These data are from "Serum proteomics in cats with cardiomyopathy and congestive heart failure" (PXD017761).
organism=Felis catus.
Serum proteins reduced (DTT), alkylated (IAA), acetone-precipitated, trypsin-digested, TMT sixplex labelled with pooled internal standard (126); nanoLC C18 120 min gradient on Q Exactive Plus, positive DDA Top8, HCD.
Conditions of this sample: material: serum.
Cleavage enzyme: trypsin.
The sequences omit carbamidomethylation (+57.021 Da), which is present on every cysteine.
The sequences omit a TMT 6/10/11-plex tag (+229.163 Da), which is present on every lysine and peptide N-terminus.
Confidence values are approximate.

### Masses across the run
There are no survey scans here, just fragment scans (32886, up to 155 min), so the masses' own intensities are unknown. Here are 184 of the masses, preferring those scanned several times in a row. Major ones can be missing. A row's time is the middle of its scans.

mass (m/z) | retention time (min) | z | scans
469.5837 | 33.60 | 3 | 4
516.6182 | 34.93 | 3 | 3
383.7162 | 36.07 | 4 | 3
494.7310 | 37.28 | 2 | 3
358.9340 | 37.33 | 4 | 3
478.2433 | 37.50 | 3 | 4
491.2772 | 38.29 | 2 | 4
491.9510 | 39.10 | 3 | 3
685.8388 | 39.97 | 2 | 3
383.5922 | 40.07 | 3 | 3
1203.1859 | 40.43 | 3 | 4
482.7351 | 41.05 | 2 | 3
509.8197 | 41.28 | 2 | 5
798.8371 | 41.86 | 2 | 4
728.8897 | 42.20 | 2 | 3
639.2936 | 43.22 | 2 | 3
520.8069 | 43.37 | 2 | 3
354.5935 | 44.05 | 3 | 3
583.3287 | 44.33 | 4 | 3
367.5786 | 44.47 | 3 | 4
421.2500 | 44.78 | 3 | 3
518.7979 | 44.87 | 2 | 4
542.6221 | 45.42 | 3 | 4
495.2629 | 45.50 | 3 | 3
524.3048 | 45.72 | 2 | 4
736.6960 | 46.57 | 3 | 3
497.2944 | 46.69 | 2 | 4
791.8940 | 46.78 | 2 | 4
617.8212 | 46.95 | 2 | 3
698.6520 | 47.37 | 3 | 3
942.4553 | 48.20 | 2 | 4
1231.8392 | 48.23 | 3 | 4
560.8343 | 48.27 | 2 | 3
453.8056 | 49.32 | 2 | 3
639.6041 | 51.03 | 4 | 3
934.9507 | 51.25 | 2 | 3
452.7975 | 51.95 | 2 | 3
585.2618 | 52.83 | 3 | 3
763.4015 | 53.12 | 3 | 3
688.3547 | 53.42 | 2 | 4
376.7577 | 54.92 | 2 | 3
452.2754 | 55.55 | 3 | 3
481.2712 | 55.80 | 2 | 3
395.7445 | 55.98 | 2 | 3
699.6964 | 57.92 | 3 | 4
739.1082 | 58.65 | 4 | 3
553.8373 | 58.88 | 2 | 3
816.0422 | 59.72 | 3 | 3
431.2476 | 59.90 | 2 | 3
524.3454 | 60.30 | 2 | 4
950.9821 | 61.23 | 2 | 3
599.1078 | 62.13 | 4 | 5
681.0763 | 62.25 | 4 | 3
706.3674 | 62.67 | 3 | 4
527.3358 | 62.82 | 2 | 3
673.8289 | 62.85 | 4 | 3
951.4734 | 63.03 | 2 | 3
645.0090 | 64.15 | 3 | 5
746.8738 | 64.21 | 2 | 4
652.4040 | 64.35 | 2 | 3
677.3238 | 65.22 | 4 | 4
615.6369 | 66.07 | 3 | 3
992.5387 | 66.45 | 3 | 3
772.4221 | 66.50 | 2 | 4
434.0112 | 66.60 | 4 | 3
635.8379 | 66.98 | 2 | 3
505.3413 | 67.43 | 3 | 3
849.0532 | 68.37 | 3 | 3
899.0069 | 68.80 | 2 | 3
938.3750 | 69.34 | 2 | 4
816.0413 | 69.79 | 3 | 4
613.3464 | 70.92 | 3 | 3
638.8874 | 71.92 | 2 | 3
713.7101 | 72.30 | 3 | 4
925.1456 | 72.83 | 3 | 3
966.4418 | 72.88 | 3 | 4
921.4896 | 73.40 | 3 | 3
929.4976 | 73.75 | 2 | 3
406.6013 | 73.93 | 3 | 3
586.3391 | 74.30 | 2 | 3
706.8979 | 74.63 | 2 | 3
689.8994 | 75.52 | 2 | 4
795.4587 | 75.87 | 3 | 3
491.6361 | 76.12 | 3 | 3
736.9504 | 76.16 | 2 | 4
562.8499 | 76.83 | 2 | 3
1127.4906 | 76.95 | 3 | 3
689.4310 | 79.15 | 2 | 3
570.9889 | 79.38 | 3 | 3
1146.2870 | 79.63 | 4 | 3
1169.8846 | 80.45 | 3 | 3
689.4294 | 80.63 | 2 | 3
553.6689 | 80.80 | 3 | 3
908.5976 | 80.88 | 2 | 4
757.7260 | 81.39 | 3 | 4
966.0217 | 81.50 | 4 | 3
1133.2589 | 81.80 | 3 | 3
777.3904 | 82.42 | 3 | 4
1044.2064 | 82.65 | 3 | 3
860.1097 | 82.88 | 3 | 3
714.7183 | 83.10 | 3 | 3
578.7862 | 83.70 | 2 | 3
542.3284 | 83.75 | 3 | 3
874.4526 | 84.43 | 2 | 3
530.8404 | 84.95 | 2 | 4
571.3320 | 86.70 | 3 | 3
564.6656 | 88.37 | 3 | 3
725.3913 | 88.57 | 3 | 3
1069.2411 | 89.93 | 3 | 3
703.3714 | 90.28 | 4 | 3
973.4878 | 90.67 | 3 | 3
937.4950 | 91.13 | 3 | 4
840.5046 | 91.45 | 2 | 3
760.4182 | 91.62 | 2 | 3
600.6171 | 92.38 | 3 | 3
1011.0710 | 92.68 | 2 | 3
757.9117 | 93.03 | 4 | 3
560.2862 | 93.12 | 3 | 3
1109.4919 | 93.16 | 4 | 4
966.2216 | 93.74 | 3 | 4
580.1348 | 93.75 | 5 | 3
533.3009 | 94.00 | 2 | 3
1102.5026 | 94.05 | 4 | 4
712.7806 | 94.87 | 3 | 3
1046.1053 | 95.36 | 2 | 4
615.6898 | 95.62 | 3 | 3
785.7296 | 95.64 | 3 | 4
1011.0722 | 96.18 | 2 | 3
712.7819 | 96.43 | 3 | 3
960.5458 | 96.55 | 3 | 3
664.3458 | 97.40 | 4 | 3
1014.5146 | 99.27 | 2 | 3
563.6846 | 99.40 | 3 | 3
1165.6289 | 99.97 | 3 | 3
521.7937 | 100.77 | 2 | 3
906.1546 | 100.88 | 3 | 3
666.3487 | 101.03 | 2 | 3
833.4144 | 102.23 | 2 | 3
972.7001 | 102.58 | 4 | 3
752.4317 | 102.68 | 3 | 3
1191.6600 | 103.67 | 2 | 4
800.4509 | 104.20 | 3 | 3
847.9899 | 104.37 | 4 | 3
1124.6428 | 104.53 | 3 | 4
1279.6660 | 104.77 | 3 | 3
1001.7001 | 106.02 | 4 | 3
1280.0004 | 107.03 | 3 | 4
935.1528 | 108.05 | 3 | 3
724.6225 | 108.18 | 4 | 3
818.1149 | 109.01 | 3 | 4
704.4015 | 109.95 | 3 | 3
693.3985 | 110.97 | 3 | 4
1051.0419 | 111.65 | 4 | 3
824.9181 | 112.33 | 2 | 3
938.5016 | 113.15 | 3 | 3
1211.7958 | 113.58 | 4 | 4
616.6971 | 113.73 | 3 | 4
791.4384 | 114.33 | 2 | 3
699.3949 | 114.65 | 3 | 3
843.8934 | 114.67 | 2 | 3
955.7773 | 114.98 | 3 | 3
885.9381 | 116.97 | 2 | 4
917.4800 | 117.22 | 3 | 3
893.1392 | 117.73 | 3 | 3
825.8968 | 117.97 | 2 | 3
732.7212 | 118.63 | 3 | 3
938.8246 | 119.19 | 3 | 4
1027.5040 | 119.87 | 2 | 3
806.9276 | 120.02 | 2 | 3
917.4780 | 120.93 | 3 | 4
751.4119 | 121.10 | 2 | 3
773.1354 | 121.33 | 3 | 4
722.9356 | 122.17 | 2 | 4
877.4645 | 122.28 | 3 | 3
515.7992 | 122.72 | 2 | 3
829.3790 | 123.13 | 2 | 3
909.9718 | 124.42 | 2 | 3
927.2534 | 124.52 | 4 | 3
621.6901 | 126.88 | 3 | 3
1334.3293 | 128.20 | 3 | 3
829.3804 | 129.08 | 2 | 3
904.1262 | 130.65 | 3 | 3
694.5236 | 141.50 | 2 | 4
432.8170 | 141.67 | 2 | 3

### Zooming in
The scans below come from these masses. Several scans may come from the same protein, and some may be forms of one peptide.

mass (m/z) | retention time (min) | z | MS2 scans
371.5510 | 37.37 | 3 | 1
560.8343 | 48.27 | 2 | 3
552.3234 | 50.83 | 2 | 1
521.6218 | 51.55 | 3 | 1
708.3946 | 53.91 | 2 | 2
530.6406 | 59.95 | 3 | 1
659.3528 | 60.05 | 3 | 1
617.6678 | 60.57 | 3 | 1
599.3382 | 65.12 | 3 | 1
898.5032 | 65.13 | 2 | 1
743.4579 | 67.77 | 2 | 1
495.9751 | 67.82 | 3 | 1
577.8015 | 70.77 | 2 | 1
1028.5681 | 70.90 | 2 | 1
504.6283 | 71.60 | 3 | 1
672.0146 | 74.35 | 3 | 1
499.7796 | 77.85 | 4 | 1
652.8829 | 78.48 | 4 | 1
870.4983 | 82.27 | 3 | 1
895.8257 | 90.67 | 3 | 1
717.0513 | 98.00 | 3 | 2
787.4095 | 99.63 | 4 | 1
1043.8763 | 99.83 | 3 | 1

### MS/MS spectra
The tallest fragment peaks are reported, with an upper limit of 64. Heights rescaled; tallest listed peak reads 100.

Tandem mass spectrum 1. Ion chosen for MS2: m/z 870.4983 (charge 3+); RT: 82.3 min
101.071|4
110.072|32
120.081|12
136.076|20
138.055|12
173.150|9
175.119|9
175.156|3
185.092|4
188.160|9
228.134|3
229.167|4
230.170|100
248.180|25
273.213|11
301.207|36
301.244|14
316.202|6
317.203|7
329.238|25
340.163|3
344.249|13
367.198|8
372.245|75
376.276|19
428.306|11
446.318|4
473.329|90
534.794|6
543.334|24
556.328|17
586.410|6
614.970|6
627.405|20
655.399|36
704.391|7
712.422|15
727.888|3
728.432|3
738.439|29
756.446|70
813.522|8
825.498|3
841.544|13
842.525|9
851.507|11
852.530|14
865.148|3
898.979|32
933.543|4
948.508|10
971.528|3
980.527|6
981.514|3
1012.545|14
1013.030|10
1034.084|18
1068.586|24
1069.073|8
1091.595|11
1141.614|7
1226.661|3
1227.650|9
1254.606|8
Peptide call: VVN[Deamidated]NSPRPQNVVFDVQIPK
Assignment confidence: near certain
Fragment assignments: imm(Q) = 101.071, imm(F) = 120.081, intact tag = 230.170, a1+ = 301.244, b1+ = 329.238, PQN internal = 340.163, y1+ = 376.276, b2+ = 428.306, y2+ = 473.329, b3+ = 543.334, y3+ = 586.410, b14++ = 898.979, y14++ = 933.543, b15++ = 948.508, b7-NH3+ = 980.527, b16++ = 1012.545, y16++ = 1034.084, b17++ = 1069.073, y17++ = 1091.595

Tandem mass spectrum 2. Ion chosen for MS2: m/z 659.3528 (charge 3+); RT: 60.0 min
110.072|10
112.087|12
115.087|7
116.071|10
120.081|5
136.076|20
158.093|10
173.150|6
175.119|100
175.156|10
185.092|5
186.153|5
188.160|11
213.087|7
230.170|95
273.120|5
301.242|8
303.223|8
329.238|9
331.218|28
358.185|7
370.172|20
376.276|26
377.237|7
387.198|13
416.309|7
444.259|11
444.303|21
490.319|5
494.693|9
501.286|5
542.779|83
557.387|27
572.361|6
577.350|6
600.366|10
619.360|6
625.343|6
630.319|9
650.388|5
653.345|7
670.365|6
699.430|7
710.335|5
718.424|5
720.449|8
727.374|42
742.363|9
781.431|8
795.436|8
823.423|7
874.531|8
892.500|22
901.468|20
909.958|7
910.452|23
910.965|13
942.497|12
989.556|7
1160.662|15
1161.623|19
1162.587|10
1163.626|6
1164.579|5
Peptide call: TIIYGN[Deamidated]SNRPSGVPDR
Assignment confidence: near certain
Fragment assignments: imm(R-NH3) = 112.087, imm(Y) = 136.076, y1-NH3+ = 158.093, y1+ = 175.119, PS internal = 185.092, PD internal = 213.087, intact tag = 230.170, y2-NH3+ = 273.120, a1+ = 303.223, b1+ = 331.218, SNR internal = 358.185, y3-NH3+ = 370.172, y3+ = 387.198, a2+ = 416.309, b2+ = 444.303, y10++ = 542.779, b3+ = 557.387, b9++ = 625.343, y6+ = 630.319, precursor-H2O+++ = 653.345, y13++ = 710.335, b4+ = 720.449, y7+ = 727.374, b13++ = 795.436, y15++ = 823.423, b6+ = 892.500, b15++ = 901.468

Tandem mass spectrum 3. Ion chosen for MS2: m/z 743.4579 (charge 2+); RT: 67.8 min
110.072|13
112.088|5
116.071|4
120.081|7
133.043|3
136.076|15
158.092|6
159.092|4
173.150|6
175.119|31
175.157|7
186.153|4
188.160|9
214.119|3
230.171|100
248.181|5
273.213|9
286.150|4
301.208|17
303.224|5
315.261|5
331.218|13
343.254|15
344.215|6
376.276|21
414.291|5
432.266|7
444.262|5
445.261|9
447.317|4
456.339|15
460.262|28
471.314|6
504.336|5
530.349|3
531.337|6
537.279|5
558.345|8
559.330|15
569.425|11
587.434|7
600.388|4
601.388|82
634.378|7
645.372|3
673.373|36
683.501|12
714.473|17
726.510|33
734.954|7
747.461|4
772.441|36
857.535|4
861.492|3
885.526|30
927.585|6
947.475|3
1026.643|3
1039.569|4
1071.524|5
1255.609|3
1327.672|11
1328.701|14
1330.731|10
Peptide call: TEVNVLPGAK
Assignment confidence: near certain
Fragment assignments: VN internal = 214.119, intact tag = 230.171, a1+ = 303.224, b1+ = 331.218, y1+ = 376.276, a2+ = 432.266, y2+ = 447.317, b2+ = 460.262, y3+ = 504.336, a3+ = 531.337, b3+ = 559.330, y4+ = 601.388, b4+ = 673.373, y5+ = 714.473, b5+ = 772.441, a6+ = 857.535, b6+ = 885.526, y7+ = 927.585, y8+ = 1026.643
Another precursor seems to contribute: AIGYLNTGYQR, 2+, precursor 742.91. Ions: y1+ = 175.119, b2+ = 414.291, b3+ = 471.314, b4+ = 634.378, b5+ = 747.461, y9+ = 1071.524

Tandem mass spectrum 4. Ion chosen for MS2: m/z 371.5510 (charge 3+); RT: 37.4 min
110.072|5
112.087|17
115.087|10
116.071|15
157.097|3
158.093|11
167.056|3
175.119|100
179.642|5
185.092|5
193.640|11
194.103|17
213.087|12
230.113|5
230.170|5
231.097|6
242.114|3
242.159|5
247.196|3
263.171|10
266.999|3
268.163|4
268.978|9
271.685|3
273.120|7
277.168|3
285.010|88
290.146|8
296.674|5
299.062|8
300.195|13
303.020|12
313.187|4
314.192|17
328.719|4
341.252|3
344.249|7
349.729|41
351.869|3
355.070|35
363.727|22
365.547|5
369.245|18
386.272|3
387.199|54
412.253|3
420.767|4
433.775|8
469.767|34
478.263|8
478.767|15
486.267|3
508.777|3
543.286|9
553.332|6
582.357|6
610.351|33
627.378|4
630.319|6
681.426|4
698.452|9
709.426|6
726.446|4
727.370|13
Compared with scan 2, the neutral mass is about 863.41 Da lighter. Recurring here: scan 2's y1+, y3+, y6+ and y7+. Shifted by that mass, divided by the ion's charge: scan 2's b9++ to 193.640 (b1++ here), b13++ to 363.727 (b5++ here), b15++ to 469.767 (b7++ here).
Peptide call: RPSGVPDR
Assignment confidence: near certain
Fragment assignments: imm(R-NH3) = 112.087, GV internal = 157.097, y1-NH3+ = 158.093, y1+ = 175.119, PS internal = 185.092, b1++ = 193.640, y3++ = 194.103, PD internal = 213.087, intact tag = 230.170, PSG internal = 242.114, y2-NH3+ = 273.120, b3-NH3++ = 277.168, y2+ = 290.146, b4++ = 314.192, b5++ = 363.727, precursor-H2O+++ = 365.547, b1+ = 386.272, y3+ = 387.199, b6++ = 412.253, b7++ = 469.767, y4+ = 486.267, y5+ = 543.286, b3-NH3+ = 553.332, b4-NH3+ = 610.351, b4+ = 627.378, y6+ = 630.319, a5+ = 698.452, b5-NH3+ = 709.426, b5+ = 726.446, y7+ = 727.370

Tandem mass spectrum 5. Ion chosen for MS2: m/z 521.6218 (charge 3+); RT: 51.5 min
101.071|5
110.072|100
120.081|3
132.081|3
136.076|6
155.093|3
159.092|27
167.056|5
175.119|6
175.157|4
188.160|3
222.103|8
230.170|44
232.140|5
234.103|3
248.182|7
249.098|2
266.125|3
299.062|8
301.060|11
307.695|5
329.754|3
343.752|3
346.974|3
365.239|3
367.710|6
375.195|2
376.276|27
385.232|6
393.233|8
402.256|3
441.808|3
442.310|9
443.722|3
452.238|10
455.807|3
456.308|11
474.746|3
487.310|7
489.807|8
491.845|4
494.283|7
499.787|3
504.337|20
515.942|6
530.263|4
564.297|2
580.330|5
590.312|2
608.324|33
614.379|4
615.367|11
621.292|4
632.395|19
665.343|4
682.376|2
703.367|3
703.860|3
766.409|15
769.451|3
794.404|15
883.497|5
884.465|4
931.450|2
Peptide call: YTNWHQQK
Assignment confidence: near certain
Fragment assignments: imm(Q) = 101.071, imm(H) = 110.072, imm(Y) = 136.076, imm(W) = 159.092, intact tag = 230.170, HQ internal = 266.125, a1+ = 365.239, y1+ = 376.276, y4++ = 385.232, b1+ = 393.233, y2-NH3+ = 487.310, b2+ = 494.283, y2+ = 504.337, precursor-NH3+++ = 515.942, b6++ = 530.263, a3+ = 580.330, b3-H2O+ = 590.312, b3+ = 608.324, y3-H2O+ = 614.379, y3-NH3+ = 615.367, y3+ = 632.395, a4+ = 766.409, y4+ = 769.451, b4+ = 794.404, b5+ = 931.450

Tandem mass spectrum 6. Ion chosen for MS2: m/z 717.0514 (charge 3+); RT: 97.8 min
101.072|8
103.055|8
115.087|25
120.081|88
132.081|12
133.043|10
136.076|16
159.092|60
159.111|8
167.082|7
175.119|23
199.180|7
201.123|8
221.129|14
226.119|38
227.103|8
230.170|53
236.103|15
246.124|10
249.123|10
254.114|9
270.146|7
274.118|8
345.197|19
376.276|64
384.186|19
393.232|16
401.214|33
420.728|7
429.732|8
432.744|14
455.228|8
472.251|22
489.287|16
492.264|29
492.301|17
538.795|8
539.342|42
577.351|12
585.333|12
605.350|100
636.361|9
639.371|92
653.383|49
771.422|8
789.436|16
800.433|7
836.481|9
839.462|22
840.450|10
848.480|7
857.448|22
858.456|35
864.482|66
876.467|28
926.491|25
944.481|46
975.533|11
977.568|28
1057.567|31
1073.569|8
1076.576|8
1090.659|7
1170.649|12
Peptide call: DFLPSSVTFSWNYK
Assignment confidence: near certain
Fragment assignments: imm(F) = 120.081, imm(Y) = 136.076, imm(W) = 159.092, VT internal = 201.123, TF-CO internal = 221.129, intact tag = 230.170, SW-CO internal = 246.124, TF internal = 249.123, SW internal = 274.118, b1+ = 345.197, y1+ = 376.276, b2+ = 492.264, y2+ = 539.342, a3+ = 577.351, b3+ = 605.350, y3-NH3+ = 636.361, y3+ = 653.383, b5-H2O+ = 771.422, b5+ = 789.436, y4+ = 839.462, b6-H2O+ = 858.456, b6+ = 876.467, y5+ = 926.491, b7+ = 975.533, y6+ = 1073.569, b8+ = 1076.576

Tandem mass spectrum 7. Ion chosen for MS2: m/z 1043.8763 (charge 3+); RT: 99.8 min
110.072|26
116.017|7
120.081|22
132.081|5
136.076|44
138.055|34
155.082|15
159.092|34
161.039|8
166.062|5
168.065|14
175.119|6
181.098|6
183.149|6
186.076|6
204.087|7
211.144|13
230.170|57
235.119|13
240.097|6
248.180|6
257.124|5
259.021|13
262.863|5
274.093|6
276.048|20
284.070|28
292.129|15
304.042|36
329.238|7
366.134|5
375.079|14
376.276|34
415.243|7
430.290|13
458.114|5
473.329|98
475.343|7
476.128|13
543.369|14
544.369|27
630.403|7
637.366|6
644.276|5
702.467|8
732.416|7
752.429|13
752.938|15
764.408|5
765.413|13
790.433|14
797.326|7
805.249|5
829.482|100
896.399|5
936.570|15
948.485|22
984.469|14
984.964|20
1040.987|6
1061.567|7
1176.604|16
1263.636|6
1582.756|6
Peptide call: VTISCTGIDSYVGWYQQIPGMAPK
Assignment confidence: near certain
Fragment assignments: imm(Y) = 136.076, PG internal = 155.082, imm(W) = 159.092, IP-CO internal = 183.149, IP internal = 211.144, intact tag = 230.170, QQ internal = 257.124, YQ internal = 292.129, b1+ = 329.238, y1+ = 376.276, y6++ = 415.243, b2+ = 430.290, y2+ = 473.329, b3+ = 543.369, y3+ = 544.369, b4+ = 630.403, y5+ = 732.416, b5+ = 790.433, y6+ = 829.482, b7+ = 948.485, b8+ = 1061.567, b9+ = 1176.604, b10+ = 1263.636

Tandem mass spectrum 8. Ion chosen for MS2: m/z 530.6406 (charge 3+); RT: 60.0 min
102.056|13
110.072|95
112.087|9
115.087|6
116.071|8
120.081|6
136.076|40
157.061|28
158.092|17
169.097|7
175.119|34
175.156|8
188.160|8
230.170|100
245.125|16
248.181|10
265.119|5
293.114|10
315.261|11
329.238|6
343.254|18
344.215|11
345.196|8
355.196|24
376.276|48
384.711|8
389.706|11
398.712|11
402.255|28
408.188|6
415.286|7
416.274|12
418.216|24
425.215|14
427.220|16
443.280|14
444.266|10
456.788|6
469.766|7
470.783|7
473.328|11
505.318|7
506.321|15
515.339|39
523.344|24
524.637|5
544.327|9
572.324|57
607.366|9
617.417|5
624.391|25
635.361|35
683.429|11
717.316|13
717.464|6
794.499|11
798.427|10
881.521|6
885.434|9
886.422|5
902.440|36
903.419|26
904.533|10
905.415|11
Peptide call: NVEHSGLTFK
Assignment confidence: near certain
Fragment assignments: imm(E) = 102.056, imm(H) = 110.072, imm(F) = 120.081, intact tag = 230.170, b1+ = 344.215, b4++ = 355.196, y1+ = 376.276, b5-H2O++ = 389.706, b5++ = 398.712, a2+ = 415.286, b6-H2O++ = 418.216, b6++ = 427.220, b2+ = 443.280, y2-NH3+ = 506.321, y2+ = 523.344, precursor-H2O+++ = 524.637, a3+ = 544.327, b3+ = 572.324, y3-NH3+ = 607.366, y3+ = 624.391, y5+ = 794.499, y6+ = 881.521

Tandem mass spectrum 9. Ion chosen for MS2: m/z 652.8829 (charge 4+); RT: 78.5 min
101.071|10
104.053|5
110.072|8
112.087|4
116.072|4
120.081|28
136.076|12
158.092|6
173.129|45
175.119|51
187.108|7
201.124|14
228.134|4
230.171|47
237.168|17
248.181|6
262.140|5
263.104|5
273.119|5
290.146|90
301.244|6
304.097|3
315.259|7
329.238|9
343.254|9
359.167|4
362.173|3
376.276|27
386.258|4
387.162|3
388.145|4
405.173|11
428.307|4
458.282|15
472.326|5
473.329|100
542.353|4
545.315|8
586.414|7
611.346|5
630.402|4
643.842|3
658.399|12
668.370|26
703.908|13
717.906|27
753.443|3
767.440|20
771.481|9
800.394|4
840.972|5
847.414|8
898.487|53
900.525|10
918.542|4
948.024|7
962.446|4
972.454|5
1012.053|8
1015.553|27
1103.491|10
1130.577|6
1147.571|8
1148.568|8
Compared with scan 1, the neutral mass is about 0.97 Da lighter. The peaks in common include scan 1's b1+, b2+, y1+, y2+ and y3+. Shifted by that mass, divided by the ion's charge: that scan's b3+ to 542.353, b14++ to 898.487, b15++ to 948.024, b16++ to 1012.053.
Peptide call: VVNNSPRPQNVVFDVQIPK
Assignment confidence: near certain
Fragment assignments: imm(Q) = 101.071, imm(R-NH3) = 112.087, imm(F) = 120.081, intact tag = 230.171, y2++ = 237.168, a1+ = 301.244, b1+ = 329.238, VFD internal = 362.173, y1+ = 376.276, b2+ = 428.307, y2+ = 473.329, b3+ = 542.353, y3+ = 586.414, b9++ = 611.346, b10++ = 668.370, b11++ = 717.906, b12++ = 767.440, b13++ = 840.972, b14++ = 898.487, b15++ = 948.024, b16++ = 1012.053

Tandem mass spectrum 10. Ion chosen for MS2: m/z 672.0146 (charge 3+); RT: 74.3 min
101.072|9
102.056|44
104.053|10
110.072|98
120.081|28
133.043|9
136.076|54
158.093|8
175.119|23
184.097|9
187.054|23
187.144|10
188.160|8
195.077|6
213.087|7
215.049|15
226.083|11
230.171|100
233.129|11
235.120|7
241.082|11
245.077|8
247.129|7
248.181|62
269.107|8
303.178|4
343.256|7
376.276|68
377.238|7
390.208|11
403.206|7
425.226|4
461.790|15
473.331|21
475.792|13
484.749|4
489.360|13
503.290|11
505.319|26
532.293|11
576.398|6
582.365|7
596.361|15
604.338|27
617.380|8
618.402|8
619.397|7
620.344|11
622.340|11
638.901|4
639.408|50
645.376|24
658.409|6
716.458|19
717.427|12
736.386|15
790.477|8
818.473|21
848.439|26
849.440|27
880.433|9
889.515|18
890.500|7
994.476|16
Peptide call: FSGTNSGNMATLTISGAR
Assignment confidence: near certain
Fragment assignments: imm(M) = 104.053, imm(F) = 120.081, y1-NH3+ = 158.093, y1+ = 175.119, intact tag = 230.171, y3+ = 303.178, b1+ = 377.238, y4+ = 390.208, y5+ = 503.290, y6+ = 604.338, b4+ = 622.340, y7+ = 717.427, b5+ = 736.386, y8+ = 818.473, b7+ = 880.433, y9+ = 889.515, b8+ = 994.476

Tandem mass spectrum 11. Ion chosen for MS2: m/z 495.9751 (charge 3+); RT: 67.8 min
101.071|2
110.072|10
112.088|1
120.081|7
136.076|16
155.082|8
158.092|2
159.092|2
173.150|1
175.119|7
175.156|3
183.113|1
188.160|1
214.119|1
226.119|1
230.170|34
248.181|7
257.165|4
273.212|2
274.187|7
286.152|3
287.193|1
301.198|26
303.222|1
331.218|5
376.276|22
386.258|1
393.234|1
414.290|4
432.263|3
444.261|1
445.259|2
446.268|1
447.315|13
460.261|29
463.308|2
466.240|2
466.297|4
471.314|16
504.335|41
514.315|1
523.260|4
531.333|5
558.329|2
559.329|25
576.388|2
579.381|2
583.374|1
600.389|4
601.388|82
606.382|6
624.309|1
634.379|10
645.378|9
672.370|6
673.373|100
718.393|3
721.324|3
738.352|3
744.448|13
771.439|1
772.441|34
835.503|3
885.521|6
The same neutral mass as scan 3, at another charge and at about the same time. The peaks in common include scan 3's b3+, b4+, b5+, b6+, y1+, y2+, y3+ and y4+.
Peptide call: TEVNVLPGAK
Assignment confidence: near certain
Fragment assignments: PG internal = 155.082, VN internal = 214.119, PGA internal = 226.119, intact tag = 230.170, y4++ = 301.198, a1+ = 303.222, b1+ = 331.218, y1+ = 376.276, a2+ = 432.263, y2+ = 447.315, b2+ = 460.261, y3+ = 504.335, a3+ = 531.333, b3+ = 559.329, y4-H2O+ = 583.374, y4+ = 601.388, a4+ = 645.378, b4+ = 673.373, a5+ = 744.448, b5+ = 772.441, b6+ = 885.521
Another precursor seems to contribute: AIGYLNTGYQR, 3+, precursor 495.61. Ions: y1+ = 175.119, b2+ = 414.290, y3+ = 466.240, b3+ = 471.314, y4+ = 523.260, y5+ = 624.309, b4+ = 634.379, y6+ = 738.352

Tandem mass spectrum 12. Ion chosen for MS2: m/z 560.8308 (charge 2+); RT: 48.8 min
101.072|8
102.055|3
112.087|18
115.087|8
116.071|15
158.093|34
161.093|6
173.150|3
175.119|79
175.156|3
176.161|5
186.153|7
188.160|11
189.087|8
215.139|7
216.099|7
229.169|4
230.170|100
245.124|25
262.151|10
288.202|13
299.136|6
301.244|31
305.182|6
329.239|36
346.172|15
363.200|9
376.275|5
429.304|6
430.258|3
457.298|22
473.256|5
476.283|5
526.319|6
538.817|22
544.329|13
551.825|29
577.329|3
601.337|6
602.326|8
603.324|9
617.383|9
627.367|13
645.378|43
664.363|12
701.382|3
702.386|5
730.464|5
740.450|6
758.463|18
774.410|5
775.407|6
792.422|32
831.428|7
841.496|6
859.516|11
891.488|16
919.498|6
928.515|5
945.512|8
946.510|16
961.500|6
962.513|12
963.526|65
Peptide call: VQSTITSR
Assignment confidence: near certain
Fragment assignments: imm(Q) = 101.072, imm(R-NH3) = 112.087, y1-NH3+ = 158.093, ST-CO internal = 161.093, y1+ = 175.119, ST internal = 189.087, TI internal = 215.139, QS internal = 216.099, intact tag = 230.170, y2-NH3+ = 245.124, y2+ = 262.151, a1+ = 301.244, b1+ = 329.239, y3-NH3+ = 346.172, y3+ = 363.200, a2+ = 429.304, b2+ = 457.298, y4+ = 476.283, b3-H2O+ = 526.319, b3+ = 544.329, precursor-H2O++ = 551.825, y5+ = 577.329, a4+ = 617.383, b4-H2O+ = 627.367, b4+ = 645.378, y6+ = 664.363, a5+ = 730.464, b5-H2O+ = 740.450, b5+ = 758.463, y7-H2O+ = 774.410, y7+ = 792.422, b6-H2O+ = 841.496, b6+ = 859.516

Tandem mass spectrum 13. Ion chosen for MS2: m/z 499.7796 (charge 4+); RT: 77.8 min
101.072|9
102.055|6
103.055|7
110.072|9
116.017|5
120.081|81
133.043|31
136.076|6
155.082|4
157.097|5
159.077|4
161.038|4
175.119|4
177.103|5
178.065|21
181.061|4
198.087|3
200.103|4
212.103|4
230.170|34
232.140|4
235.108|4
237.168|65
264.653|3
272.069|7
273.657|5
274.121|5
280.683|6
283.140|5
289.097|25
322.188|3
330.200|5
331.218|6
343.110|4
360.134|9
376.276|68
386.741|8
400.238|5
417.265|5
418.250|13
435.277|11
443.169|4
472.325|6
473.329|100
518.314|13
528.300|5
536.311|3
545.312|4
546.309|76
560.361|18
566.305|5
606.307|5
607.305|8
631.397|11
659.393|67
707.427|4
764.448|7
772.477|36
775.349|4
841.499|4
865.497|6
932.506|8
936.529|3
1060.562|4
Peptide call: TSQLLCQATGFSPK
Assignment confidence: near certain
Fragment assignments: imm(Q) = 101.072, imm(F) = 120.081, imm(C(cam)) = 133.043, TG internal = 159.077, QA internal = 200.103, intact tag = 230.170, FS internal = 235.108, y2++ = 237.168, LC internal = 274.121, y3++ = 280.683, CQ internal = 289.097, b1+ = 331.218, CQA internal = 360.134, y1+ = 376.276, b2-H2O+ = 400.238, b2+ = 418.250, y2+ = 473.329, a3+ = 518.314, b3-H2O+ = 528.300, b3+ = 546.309, y3+ = 560.361, a4+ = 631.397, b4+ = 659.393, y4+ = 707.427, y5+ = 764.448, b5+ = 772.477, y6+ = 865.497, b6+ = 932.506, y7+ = 936.529, b7+ = 1060.562

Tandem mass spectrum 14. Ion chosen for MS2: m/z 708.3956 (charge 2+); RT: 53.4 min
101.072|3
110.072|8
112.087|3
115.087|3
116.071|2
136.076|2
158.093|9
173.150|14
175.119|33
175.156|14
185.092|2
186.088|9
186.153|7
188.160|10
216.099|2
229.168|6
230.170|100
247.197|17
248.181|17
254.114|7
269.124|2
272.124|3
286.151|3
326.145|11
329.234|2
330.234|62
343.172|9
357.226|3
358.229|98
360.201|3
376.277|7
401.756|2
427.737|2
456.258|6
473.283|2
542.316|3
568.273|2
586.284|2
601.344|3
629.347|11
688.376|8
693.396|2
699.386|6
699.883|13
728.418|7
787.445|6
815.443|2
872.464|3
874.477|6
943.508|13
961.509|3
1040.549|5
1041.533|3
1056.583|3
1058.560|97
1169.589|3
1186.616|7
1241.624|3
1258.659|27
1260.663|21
Peptide call: QPSSVSGALGQR
Assignment confidence: near certain
Fragment assignments: imm(Q) = 101.072, imm(R-NH3) = 112.087, y1-NH3+ = 158.093, y1+ = 175.119, PS internal = 185.092, GQ internal = 186.088, SGA internal = 216.099, intact tag = 230.170, PSS-H2O internal = 254.114, PSS internal = 272.124, y2-NH3+ = 286.151, a1+ = 330.234, y3-NH3+ = 343.172, b1+ = 358.229, y3+ = 360.201, y4-NH3+ = 456.258, y4+ = 473.283, b3+ = 542.316, y6+ = 601.344, b4+ = 629.347, y7+ = 688.376, precursor-H2O++ = 699.386, precursor-NH3++ = 699.883, b5+ = 728.418, y8+ = 787.445, b6+ = 815.443, b7+ = 872.464, y9+ = 874.477, b8+ = 943.508, y10+ = 961.509, y11-H2O+ = 1040.549, y11-NH3+ = 1041.533, b9+ = 1056.583, y11+ = 1058.560

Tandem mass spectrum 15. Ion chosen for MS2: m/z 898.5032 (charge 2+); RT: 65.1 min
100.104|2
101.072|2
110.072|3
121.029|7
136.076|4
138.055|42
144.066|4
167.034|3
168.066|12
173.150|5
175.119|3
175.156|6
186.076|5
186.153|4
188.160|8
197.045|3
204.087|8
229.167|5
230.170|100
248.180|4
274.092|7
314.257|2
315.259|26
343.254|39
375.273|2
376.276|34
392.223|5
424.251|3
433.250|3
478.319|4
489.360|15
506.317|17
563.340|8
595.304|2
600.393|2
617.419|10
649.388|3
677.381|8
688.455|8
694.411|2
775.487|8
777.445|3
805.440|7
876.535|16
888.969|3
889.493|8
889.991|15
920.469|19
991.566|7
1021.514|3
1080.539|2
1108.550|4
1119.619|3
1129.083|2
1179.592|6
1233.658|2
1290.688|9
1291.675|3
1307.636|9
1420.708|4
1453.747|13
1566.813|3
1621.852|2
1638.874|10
Peptide call: IYGNQDTSAQLK
Assignment confidence: near certain
Fragment assignments: imm(Q) = 101.072, imm(Y) = 136.076, intact tag = 230.170, a1+ = 315.259, b1+ = 343.254, y1+ = 376.276, a2+ = 478.319, y2+ = 489.360, b2+ = 506.317, b3+ = 563.340, y3-NH3+ = 600.393, y3+ = 617.419, a4+ = 649.388, b4+ = 677.381, y4+ = 688.455, y5+ = 775.487, a5+ = 777.445, b5+ = 805.440, y6+ = 876.535, precursor-H2O++ = 889.493, precursor-NH3++ = 889.991, b6+ = 920.469, y7+ = 991.566, b7+ = 1021.514, b8+ = 1108.550, y8+ = 1119.619, b9+ = 1179.592, y9+ = 1233.658, y10+ = 1290.688, b10+ = 1307.636, y11+ = 1453.747

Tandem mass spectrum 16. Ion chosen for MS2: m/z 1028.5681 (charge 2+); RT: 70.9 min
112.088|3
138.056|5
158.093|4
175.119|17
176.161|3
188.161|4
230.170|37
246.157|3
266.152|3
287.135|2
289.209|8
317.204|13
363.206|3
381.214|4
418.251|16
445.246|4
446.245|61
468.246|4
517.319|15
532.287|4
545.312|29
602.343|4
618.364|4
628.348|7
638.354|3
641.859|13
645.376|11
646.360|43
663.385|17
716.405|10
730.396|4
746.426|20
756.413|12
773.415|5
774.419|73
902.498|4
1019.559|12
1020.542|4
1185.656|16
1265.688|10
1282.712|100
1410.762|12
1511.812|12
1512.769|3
Peptide call: SEVTQPPSVSVALGQTAR
Assignment confidence: near certain
Fragment assignments: imm(R-NH3) = 112.088, y1-NH3+ = 158.093, y1+ = 175.119, intact tag = 230.170, y2+ = 246.157, GQT internal = 287.135, a1+ = 289.209, b1+ = 317.204, PPSV internal = 381.214, a2+ = 418.251, b2+ = 446.245, PPSVS internal = 468.246, a3+ = 517.319, y5+ = 532.287, b3+ = 545.312, a4+ = 618.364, b4-H2O+ = 628.348, y13++ = 641.859, y6+ = 645.376, b4+ = 646.360, y7+ = 716.405, a5+ = 746.426, y15++ = 756.413, b5+ = 774.419, y9+ = 902.498, precursor-H2O++ = 1019.559, y12+ = 1185.656, y13-NH3+ = 1265.688, y13+ = 1282.712, y14+ = 1410.762, y15+ = 1511.812

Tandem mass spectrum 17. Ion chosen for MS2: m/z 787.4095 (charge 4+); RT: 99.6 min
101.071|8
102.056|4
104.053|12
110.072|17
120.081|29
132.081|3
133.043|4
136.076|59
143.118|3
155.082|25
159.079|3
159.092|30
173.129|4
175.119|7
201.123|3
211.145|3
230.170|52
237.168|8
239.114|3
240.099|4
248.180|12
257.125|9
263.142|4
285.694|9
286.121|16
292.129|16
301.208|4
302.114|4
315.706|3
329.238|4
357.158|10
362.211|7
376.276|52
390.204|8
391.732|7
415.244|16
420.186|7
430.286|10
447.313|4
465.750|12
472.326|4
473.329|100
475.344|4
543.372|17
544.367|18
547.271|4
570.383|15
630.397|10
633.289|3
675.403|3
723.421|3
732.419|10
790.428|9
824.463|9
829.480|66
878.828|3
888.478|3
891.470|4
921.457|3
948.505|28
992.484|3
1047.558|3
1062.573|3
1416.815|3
Peptide call: VTISCTGIDSYVGW[Oxidation]YQQIPGMAPK with an M+1 precursor
Assignment confidence: near certain
Fragment assignments: imm(Q) = 101.071, imm(M) = 104.053, imm(C(cam)) = 133.043, imm(Y) = 136.076, PG internal = 155.082, imm(W) = 159.092, IS-CO internal = 173.129, IS internal = 201.123, IP internal = 211.145, intact tag = 230.170, y2++ = 237.168, QQ internal = 257.125, PGM internal = 286.121, YQ internal = 292.129, b1+ = 329.238, PGMA internal = 357.158, y1+ = 376.276, y6++ = 415.244, YQQ internal = 420.186, b2+ = 430.286, y2+ = 473.329, b3+ = 543.372, y3+ = 544.367, b4+ = 630.397, y4+ = 675.403, y5+ = 732.419, b5+ = 790.428, y6+ = 829.480, b6+ = 891.470, b7+ = 948.505

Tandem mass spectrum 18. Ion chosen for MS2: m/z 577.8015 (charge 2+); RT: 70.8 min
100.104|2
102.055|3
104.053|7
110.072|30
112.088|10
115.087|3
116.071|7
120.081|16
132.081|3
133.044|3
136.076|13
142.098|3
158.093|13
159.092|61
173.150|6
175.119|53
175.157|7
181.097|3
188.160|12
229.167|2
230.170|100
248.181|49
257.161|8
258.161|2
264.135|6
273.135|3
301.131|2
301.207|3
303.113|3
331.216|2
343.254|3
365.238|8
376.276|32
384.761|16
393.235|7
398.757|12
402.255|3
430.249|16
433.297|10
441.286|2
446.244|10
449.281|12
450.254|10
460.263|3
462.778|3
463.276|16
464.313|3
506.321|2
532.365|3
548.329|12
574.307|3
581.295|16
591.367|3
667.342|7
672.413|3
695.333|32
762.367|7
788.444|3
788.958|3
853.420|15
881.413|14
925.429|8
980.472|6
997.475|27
Peptide call: YGMNWVR
Assignment confidence: near certain
Fragment assignments: imm(M) = 104.053, imm(R-NH3) = 112.088, imm(Y) = 136.076, y1-NH3+ = 158.093, imm(W) = 159.092, y1+ = 175.119, intact tag = 230.170, y2-NH3+ = 257.161, GMN internal = 303.113, a1+ = 365.238, b1+ = 393.235, b2+ = 450.254, y3+ = 460.263, y4+ = 574.307, b3+ = 581.295, a4+ = 667.342, b4+ = 695.333, y6+ = 762.367, a5+ = 853.420, b5+ = 881.413, b6+ = 980.472

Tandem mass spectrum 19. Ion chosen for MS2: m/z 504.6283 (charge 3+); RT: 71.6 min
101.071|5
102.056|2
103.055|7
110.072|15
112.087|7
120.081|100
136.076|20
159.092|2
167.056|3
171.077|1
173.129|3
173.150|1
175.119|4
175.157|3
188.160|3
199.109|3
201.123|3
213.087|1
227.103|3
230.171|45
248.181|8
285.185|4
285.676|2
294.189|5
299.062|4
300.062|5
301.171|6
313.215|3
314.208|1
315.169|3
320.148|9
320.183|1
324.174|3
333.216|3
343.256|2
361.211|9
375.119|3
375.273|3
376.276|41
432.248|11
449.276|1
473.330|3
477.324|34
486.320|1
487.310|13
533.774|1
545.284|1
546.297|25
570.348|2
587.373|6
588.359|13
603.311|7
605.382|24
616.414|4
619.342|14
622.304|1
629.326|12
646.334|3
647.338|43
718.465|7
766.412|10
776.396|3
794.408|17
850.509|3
Peptide call: MANTFIQTK
Assignment confidence: near certain
Fragment assignments: imm(Q) = 101.071, imm(F) = 120.081, intact tag = 230.171, y3-H2O++ = 294.189, a1+ = 333.216, b1+ = 361.211, y1+ = 376.276, b2+ = 432.248, y2+ = 477.324, b3+ = 546.297, y3-H2O+ = 587.373, y3-NH3+ = 588.359, y3+ = 605.382, a4+ = 619.342, b4-H2O+ = 629.326, b4+ = 647.338, y4+ = 718.465, a5+ = 766.412, b5-H2O+ = 776.396, b5+ = 794.408

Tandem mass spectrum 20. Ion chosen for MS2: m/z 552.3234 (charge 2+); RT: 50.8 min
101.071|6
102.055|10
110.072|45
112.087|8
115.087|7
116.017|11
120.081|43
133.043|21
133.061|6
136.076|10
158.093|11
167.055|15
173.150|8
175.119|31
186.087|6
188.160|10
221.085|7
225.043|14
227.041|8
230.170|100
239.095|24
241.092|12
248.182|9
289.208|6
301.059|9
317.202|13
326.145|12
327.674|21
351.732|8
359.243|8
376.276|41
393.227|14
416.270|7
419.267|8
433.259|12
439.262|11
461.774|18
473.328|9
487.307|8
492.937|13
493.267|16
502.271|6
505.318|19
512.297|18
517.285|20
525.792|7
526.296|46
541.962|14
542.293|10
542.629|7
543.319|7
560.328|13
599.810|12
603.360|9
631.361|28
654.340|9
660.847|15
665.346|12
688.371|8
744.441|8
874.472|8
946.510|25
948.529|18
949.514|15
Relative to scan 14, the neutral mass is about 312.14 Da lighter. Recurring here: that scan's y1+ and y7+. Shifted by that mass: that scan's b4+ to 317.202 (b1+ here), b5+ to 416.270 (b2+ here), b7+ to 560.328 (b4+ here), b8+ to 631.361 (b5+ here), b9+ to 744.441 (b6+ here).
Peptide call: SVSGALGQR
Assignment confidence: likely
Fragment assignments: imm(Q) = 101.071, imm(R-NH3) = 112.087, y1-NH3+ = 158.093, y1+ = 175.119, intact tag = 230.170, a1+ = 289.208, b1+ = 317.202, b2+ = 416.270, precursor-H2O++ = 543.319, b4+ = 560.328, b5+ = 631.361, y7+ = 688.371, b6+ = 744.441

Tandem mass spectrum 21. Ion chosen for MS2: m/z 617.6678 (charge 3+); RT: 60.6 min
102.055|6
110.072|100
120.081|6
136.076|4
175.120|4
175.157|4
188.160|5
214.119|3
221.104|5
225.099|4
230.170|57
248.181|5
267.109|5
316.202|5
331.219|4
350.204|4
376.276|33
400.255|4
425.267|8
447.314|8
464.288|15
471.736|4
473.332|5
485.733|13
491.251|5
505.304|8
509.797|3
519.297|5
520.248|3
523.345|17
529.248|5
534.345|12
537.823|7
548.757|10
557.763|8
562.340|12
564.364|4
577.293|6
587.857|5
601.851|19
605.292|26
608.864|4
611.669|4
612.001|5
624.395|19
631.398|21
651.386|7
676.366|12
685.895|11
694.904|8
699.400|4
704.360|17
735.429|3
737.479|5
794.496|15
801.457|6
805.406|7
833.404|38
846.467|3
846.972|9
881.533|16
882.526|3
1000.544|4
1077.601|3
Against scan 8, the neutral mass is about 261.08 Da heavier. Shared peaks include that scan's y1+, y2+, y3+, y5+ and y6+. Shifted by that mass, divided by the ion's charge: that scan's b1+ to 605.292 (b3+ here), b2+ to 704.360 (b4+ here), b3+ to 833.404 (b5+ here), b4++ to 485.733 (b6++ here), b5++ to 529.248 (b7++ here).
Peptide call: TCNVEHSGLTFK
Assignment confidence: near certain
Fragment assignments: imm(E) = 102.055, imm(H) = 110.072, imm(F) = 120.081, NV internal = 214.119, HS internal = 225.099, intact tag = 230.170, EH internal = 267.109, b1+ = 331.219, y1+ = 376.276, b6++ = 485.733, b2+ = 491.251, y7++ = 509.797, b7-H2O++ = 520.248, y2+ = 523.345, b7++ = 529.248, b8-H2O++ = 548.757, b8++ = 557.763, a3+ = 577.293, b3+ = 605.292, precursor-H2O+++ = 611.669, precursor-NH3+++ = 612.001, y3+ = 624.395, a4+ = 676.366, b4+ = 704.360, y4+ = 737.479, y5+ = 794.496, a5+ = 805.406, b5+ = 833.404, y6+ = 881.533

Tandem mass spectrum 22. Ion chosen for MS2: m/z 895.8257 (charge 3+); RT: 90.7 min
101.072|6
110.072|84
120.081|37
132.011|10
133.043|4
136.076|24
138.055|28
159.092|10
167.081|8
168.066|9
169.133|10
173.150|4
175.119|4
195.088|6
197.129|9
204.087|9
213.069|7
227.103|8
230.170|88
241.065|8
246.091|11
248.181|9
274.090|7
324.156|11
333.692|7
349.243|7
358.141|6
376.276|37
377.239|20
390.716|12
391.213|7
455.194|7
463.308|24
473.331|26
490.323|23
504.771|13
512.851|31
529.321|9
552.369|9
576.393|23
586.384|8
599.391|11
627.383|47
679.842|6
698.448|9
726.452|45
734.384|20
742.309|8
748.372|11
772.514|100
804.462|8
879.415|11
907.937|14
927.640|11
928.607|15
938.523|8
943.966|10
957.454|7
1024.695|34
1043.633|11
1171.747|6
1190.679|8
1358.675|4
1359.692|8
Peptide call: FLHVPDTFDGHFDGVPVLSK
Assignment confidence: very likely
Fragment assignments: imm(H) = 110.072, imm(F) = 120.081, VP-CO internal = 169.133, GH internal = 195.088, VP internal = 197.129, intact tag = 230.170, a1+ = 349.243, y1+ = 376.276, b1+ = 377.239, y2+ = 463.308, b2+ = 490.323, y3+ = 576.393, a3+ = 599.391, b3+ = 627.383, b10++ = 679.842, b4+ = 726.452, b11++ = 748.372, y5+ = 772.514, b13++ = 879.415, b14++ = 907.937, y7+ = 928.607, b6+ = 938.523, b15++ = 957.454, y8+ = 1043.633, y9+ = 1190.679, b10+ = 1358.675

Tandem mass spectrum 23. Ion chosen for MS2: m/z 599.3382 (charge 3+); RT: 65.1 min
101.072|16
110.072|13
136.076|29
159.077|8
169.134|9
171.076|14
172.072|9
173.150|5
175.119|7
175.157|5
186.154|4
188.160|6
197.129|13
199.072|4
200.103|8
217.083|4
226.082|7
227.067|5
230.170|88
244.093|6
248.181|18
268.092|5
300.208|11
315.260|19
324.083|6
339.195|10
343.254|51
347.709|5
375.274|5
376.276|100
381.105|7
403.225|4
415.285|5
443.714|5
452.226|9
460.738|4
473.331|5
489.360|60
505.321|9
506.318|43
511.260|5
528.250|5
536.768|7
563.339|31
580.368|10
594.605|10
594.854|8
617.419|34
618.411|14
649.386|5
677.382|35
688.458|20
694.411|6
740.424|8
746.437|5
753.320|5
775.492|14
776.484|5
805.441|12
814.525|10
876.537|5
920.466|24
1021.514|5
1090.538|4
The same neutral mass as scan 15, in a different charge state and at about the same time. Recurring here: scan 15's b6+, b7+, y1+, y2+, y3+, y4+, y5+ and y6+.
Peptide call: IYGNQDTSAQLK
Assignment confidence: near certain
Fragment assignments: imm(Q) = 101.072, imm(Y) = 136.076, SA internal = 159.077, GN internal = 172.072, DT-H2O internal = 199.072, AQ internal = 200.103, DT internal = 217.083, intact tag = 230.170, QD internal = 244.093, a1+ = 315.260, b1+ = 343.254, y1+ = 376.276, y2+ = 489.360, b2+ = 506.318, b3+ = 563.339, y3+ = 617.419, a4+ = 649.386, b4+ = 677.382, y4+ = 688.458, y5+ = 775.492, b5+ = 805.441, y6+ = 876.537, b6+ = 920.466, b7+ = 1021.514, b8-H2O+ = 1090.538

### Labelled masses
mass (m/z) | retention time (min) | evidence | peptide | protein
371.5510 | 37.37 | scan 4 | RPSGVPDR | Ig lambda variable (A0A291NH88)
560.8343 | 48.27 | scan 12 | VQSTITSR | ITIH2
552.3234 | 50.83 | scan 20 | SVSGALGQR (uncertain) | Ig lambda variable (A0A291NH88), if the peptide is right
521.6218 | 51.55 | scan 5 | YTNWHQQK | Ig lambda variable (A0A291NH97)
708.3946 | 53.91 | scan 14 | QPSSVSGALGQR | Ig lambda variable (A0A291NH88)
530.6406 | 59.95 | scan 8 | NVEHSGLTFK | Ig-like domain-containing protein (A0ABI7Y275)
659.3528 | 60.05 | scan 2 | TIIYGN[Deamidated]SNRPSGVPDR | Ig lambda variable (A0A291NH88)
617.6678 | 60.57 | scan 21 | TCNVEHSGLTFK | Ig-like domain-containing protein (A0ABI7Y275)
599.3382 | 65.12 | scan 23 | IYGNQDTSAQLK | ITIH2
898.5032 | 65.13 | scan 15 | IYGNQDTSAQLK | ITIH2
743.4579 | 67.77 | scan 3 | TEVNVLPGAK | ITIH2
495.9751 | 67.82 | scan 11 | TEVNVLPGAK | ITIH2
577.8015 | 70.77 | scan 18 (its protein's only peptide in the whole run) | YGMNWVR | IgH variable region (A0A291NGW4) (rests on one peptide)
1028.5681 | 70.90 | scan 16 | SEVTQPPSVSVALGQTAR | Ig lambda variable (A0A291NH97)
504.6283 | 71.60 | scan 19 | MANTFIQTK | ITIH2
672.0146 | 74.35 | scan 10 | FSGTNSGNMATLTISGAR | a variant or close relative of Ig lambda variable (A0A291NH97)
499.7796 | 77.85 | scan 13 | TSQLLCQATGFSPK | Ig-like domain-containing protein (A0ABI7Y275)
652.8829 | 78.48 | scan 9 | VVNNSPRPQNVVFDVQIPK | ITIH2
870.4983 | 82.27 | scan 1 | VVN[Deamidated]NSPRPQNVVFDVQIPK | ITIH2
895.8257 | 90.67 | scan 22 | FLHVPDTFDGHFDGVPVLSK | ITIH2
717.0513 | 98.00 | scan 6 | DFLPSSVTFSWNYK | Ig-like domain-containing protein (A0ABI7Y275)
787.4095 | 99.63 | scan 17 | VTISCTGIDSYVGW[Oxidation]YQQIPGMAPK with an M+1 precursor | Ig lambda variable (A0A291NH88)
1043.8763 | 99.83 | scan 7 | VTISCTGIDSYVGWYQQIPGMAPK | Ig lambda variable (A0A291NH88)

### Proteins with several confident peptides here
- Scans 1, 3, 9, 11, 12, 15, 19, 22 and 23: 6 peptides of Inter-alpha-trypsin inhibitor heavy chain 2 (ITIH2, A0ABI7Y5K4). These scans cover residues 77-112, 167-176, 223-242 and 476-487 of its 946 residues.
- Scans 2, 4, 7, 14 and 17: 4 peptides of Ig lambda variable (A0A291NH88). These scans cover residues 25-76 of its 186 residues. Scan 20 may belong here too.
- Scans 5, 10 and 16: 3 peptides of Ig lambda variable (A0A291NH97) or of its close relatives.
- Scans 6, 8, 13 and 21: 4 peptides of Ig-like domain-containing protein (A0ABI7Y275). These scans cover residues 7-20, 107-120 and 174-185 of its 256 residues.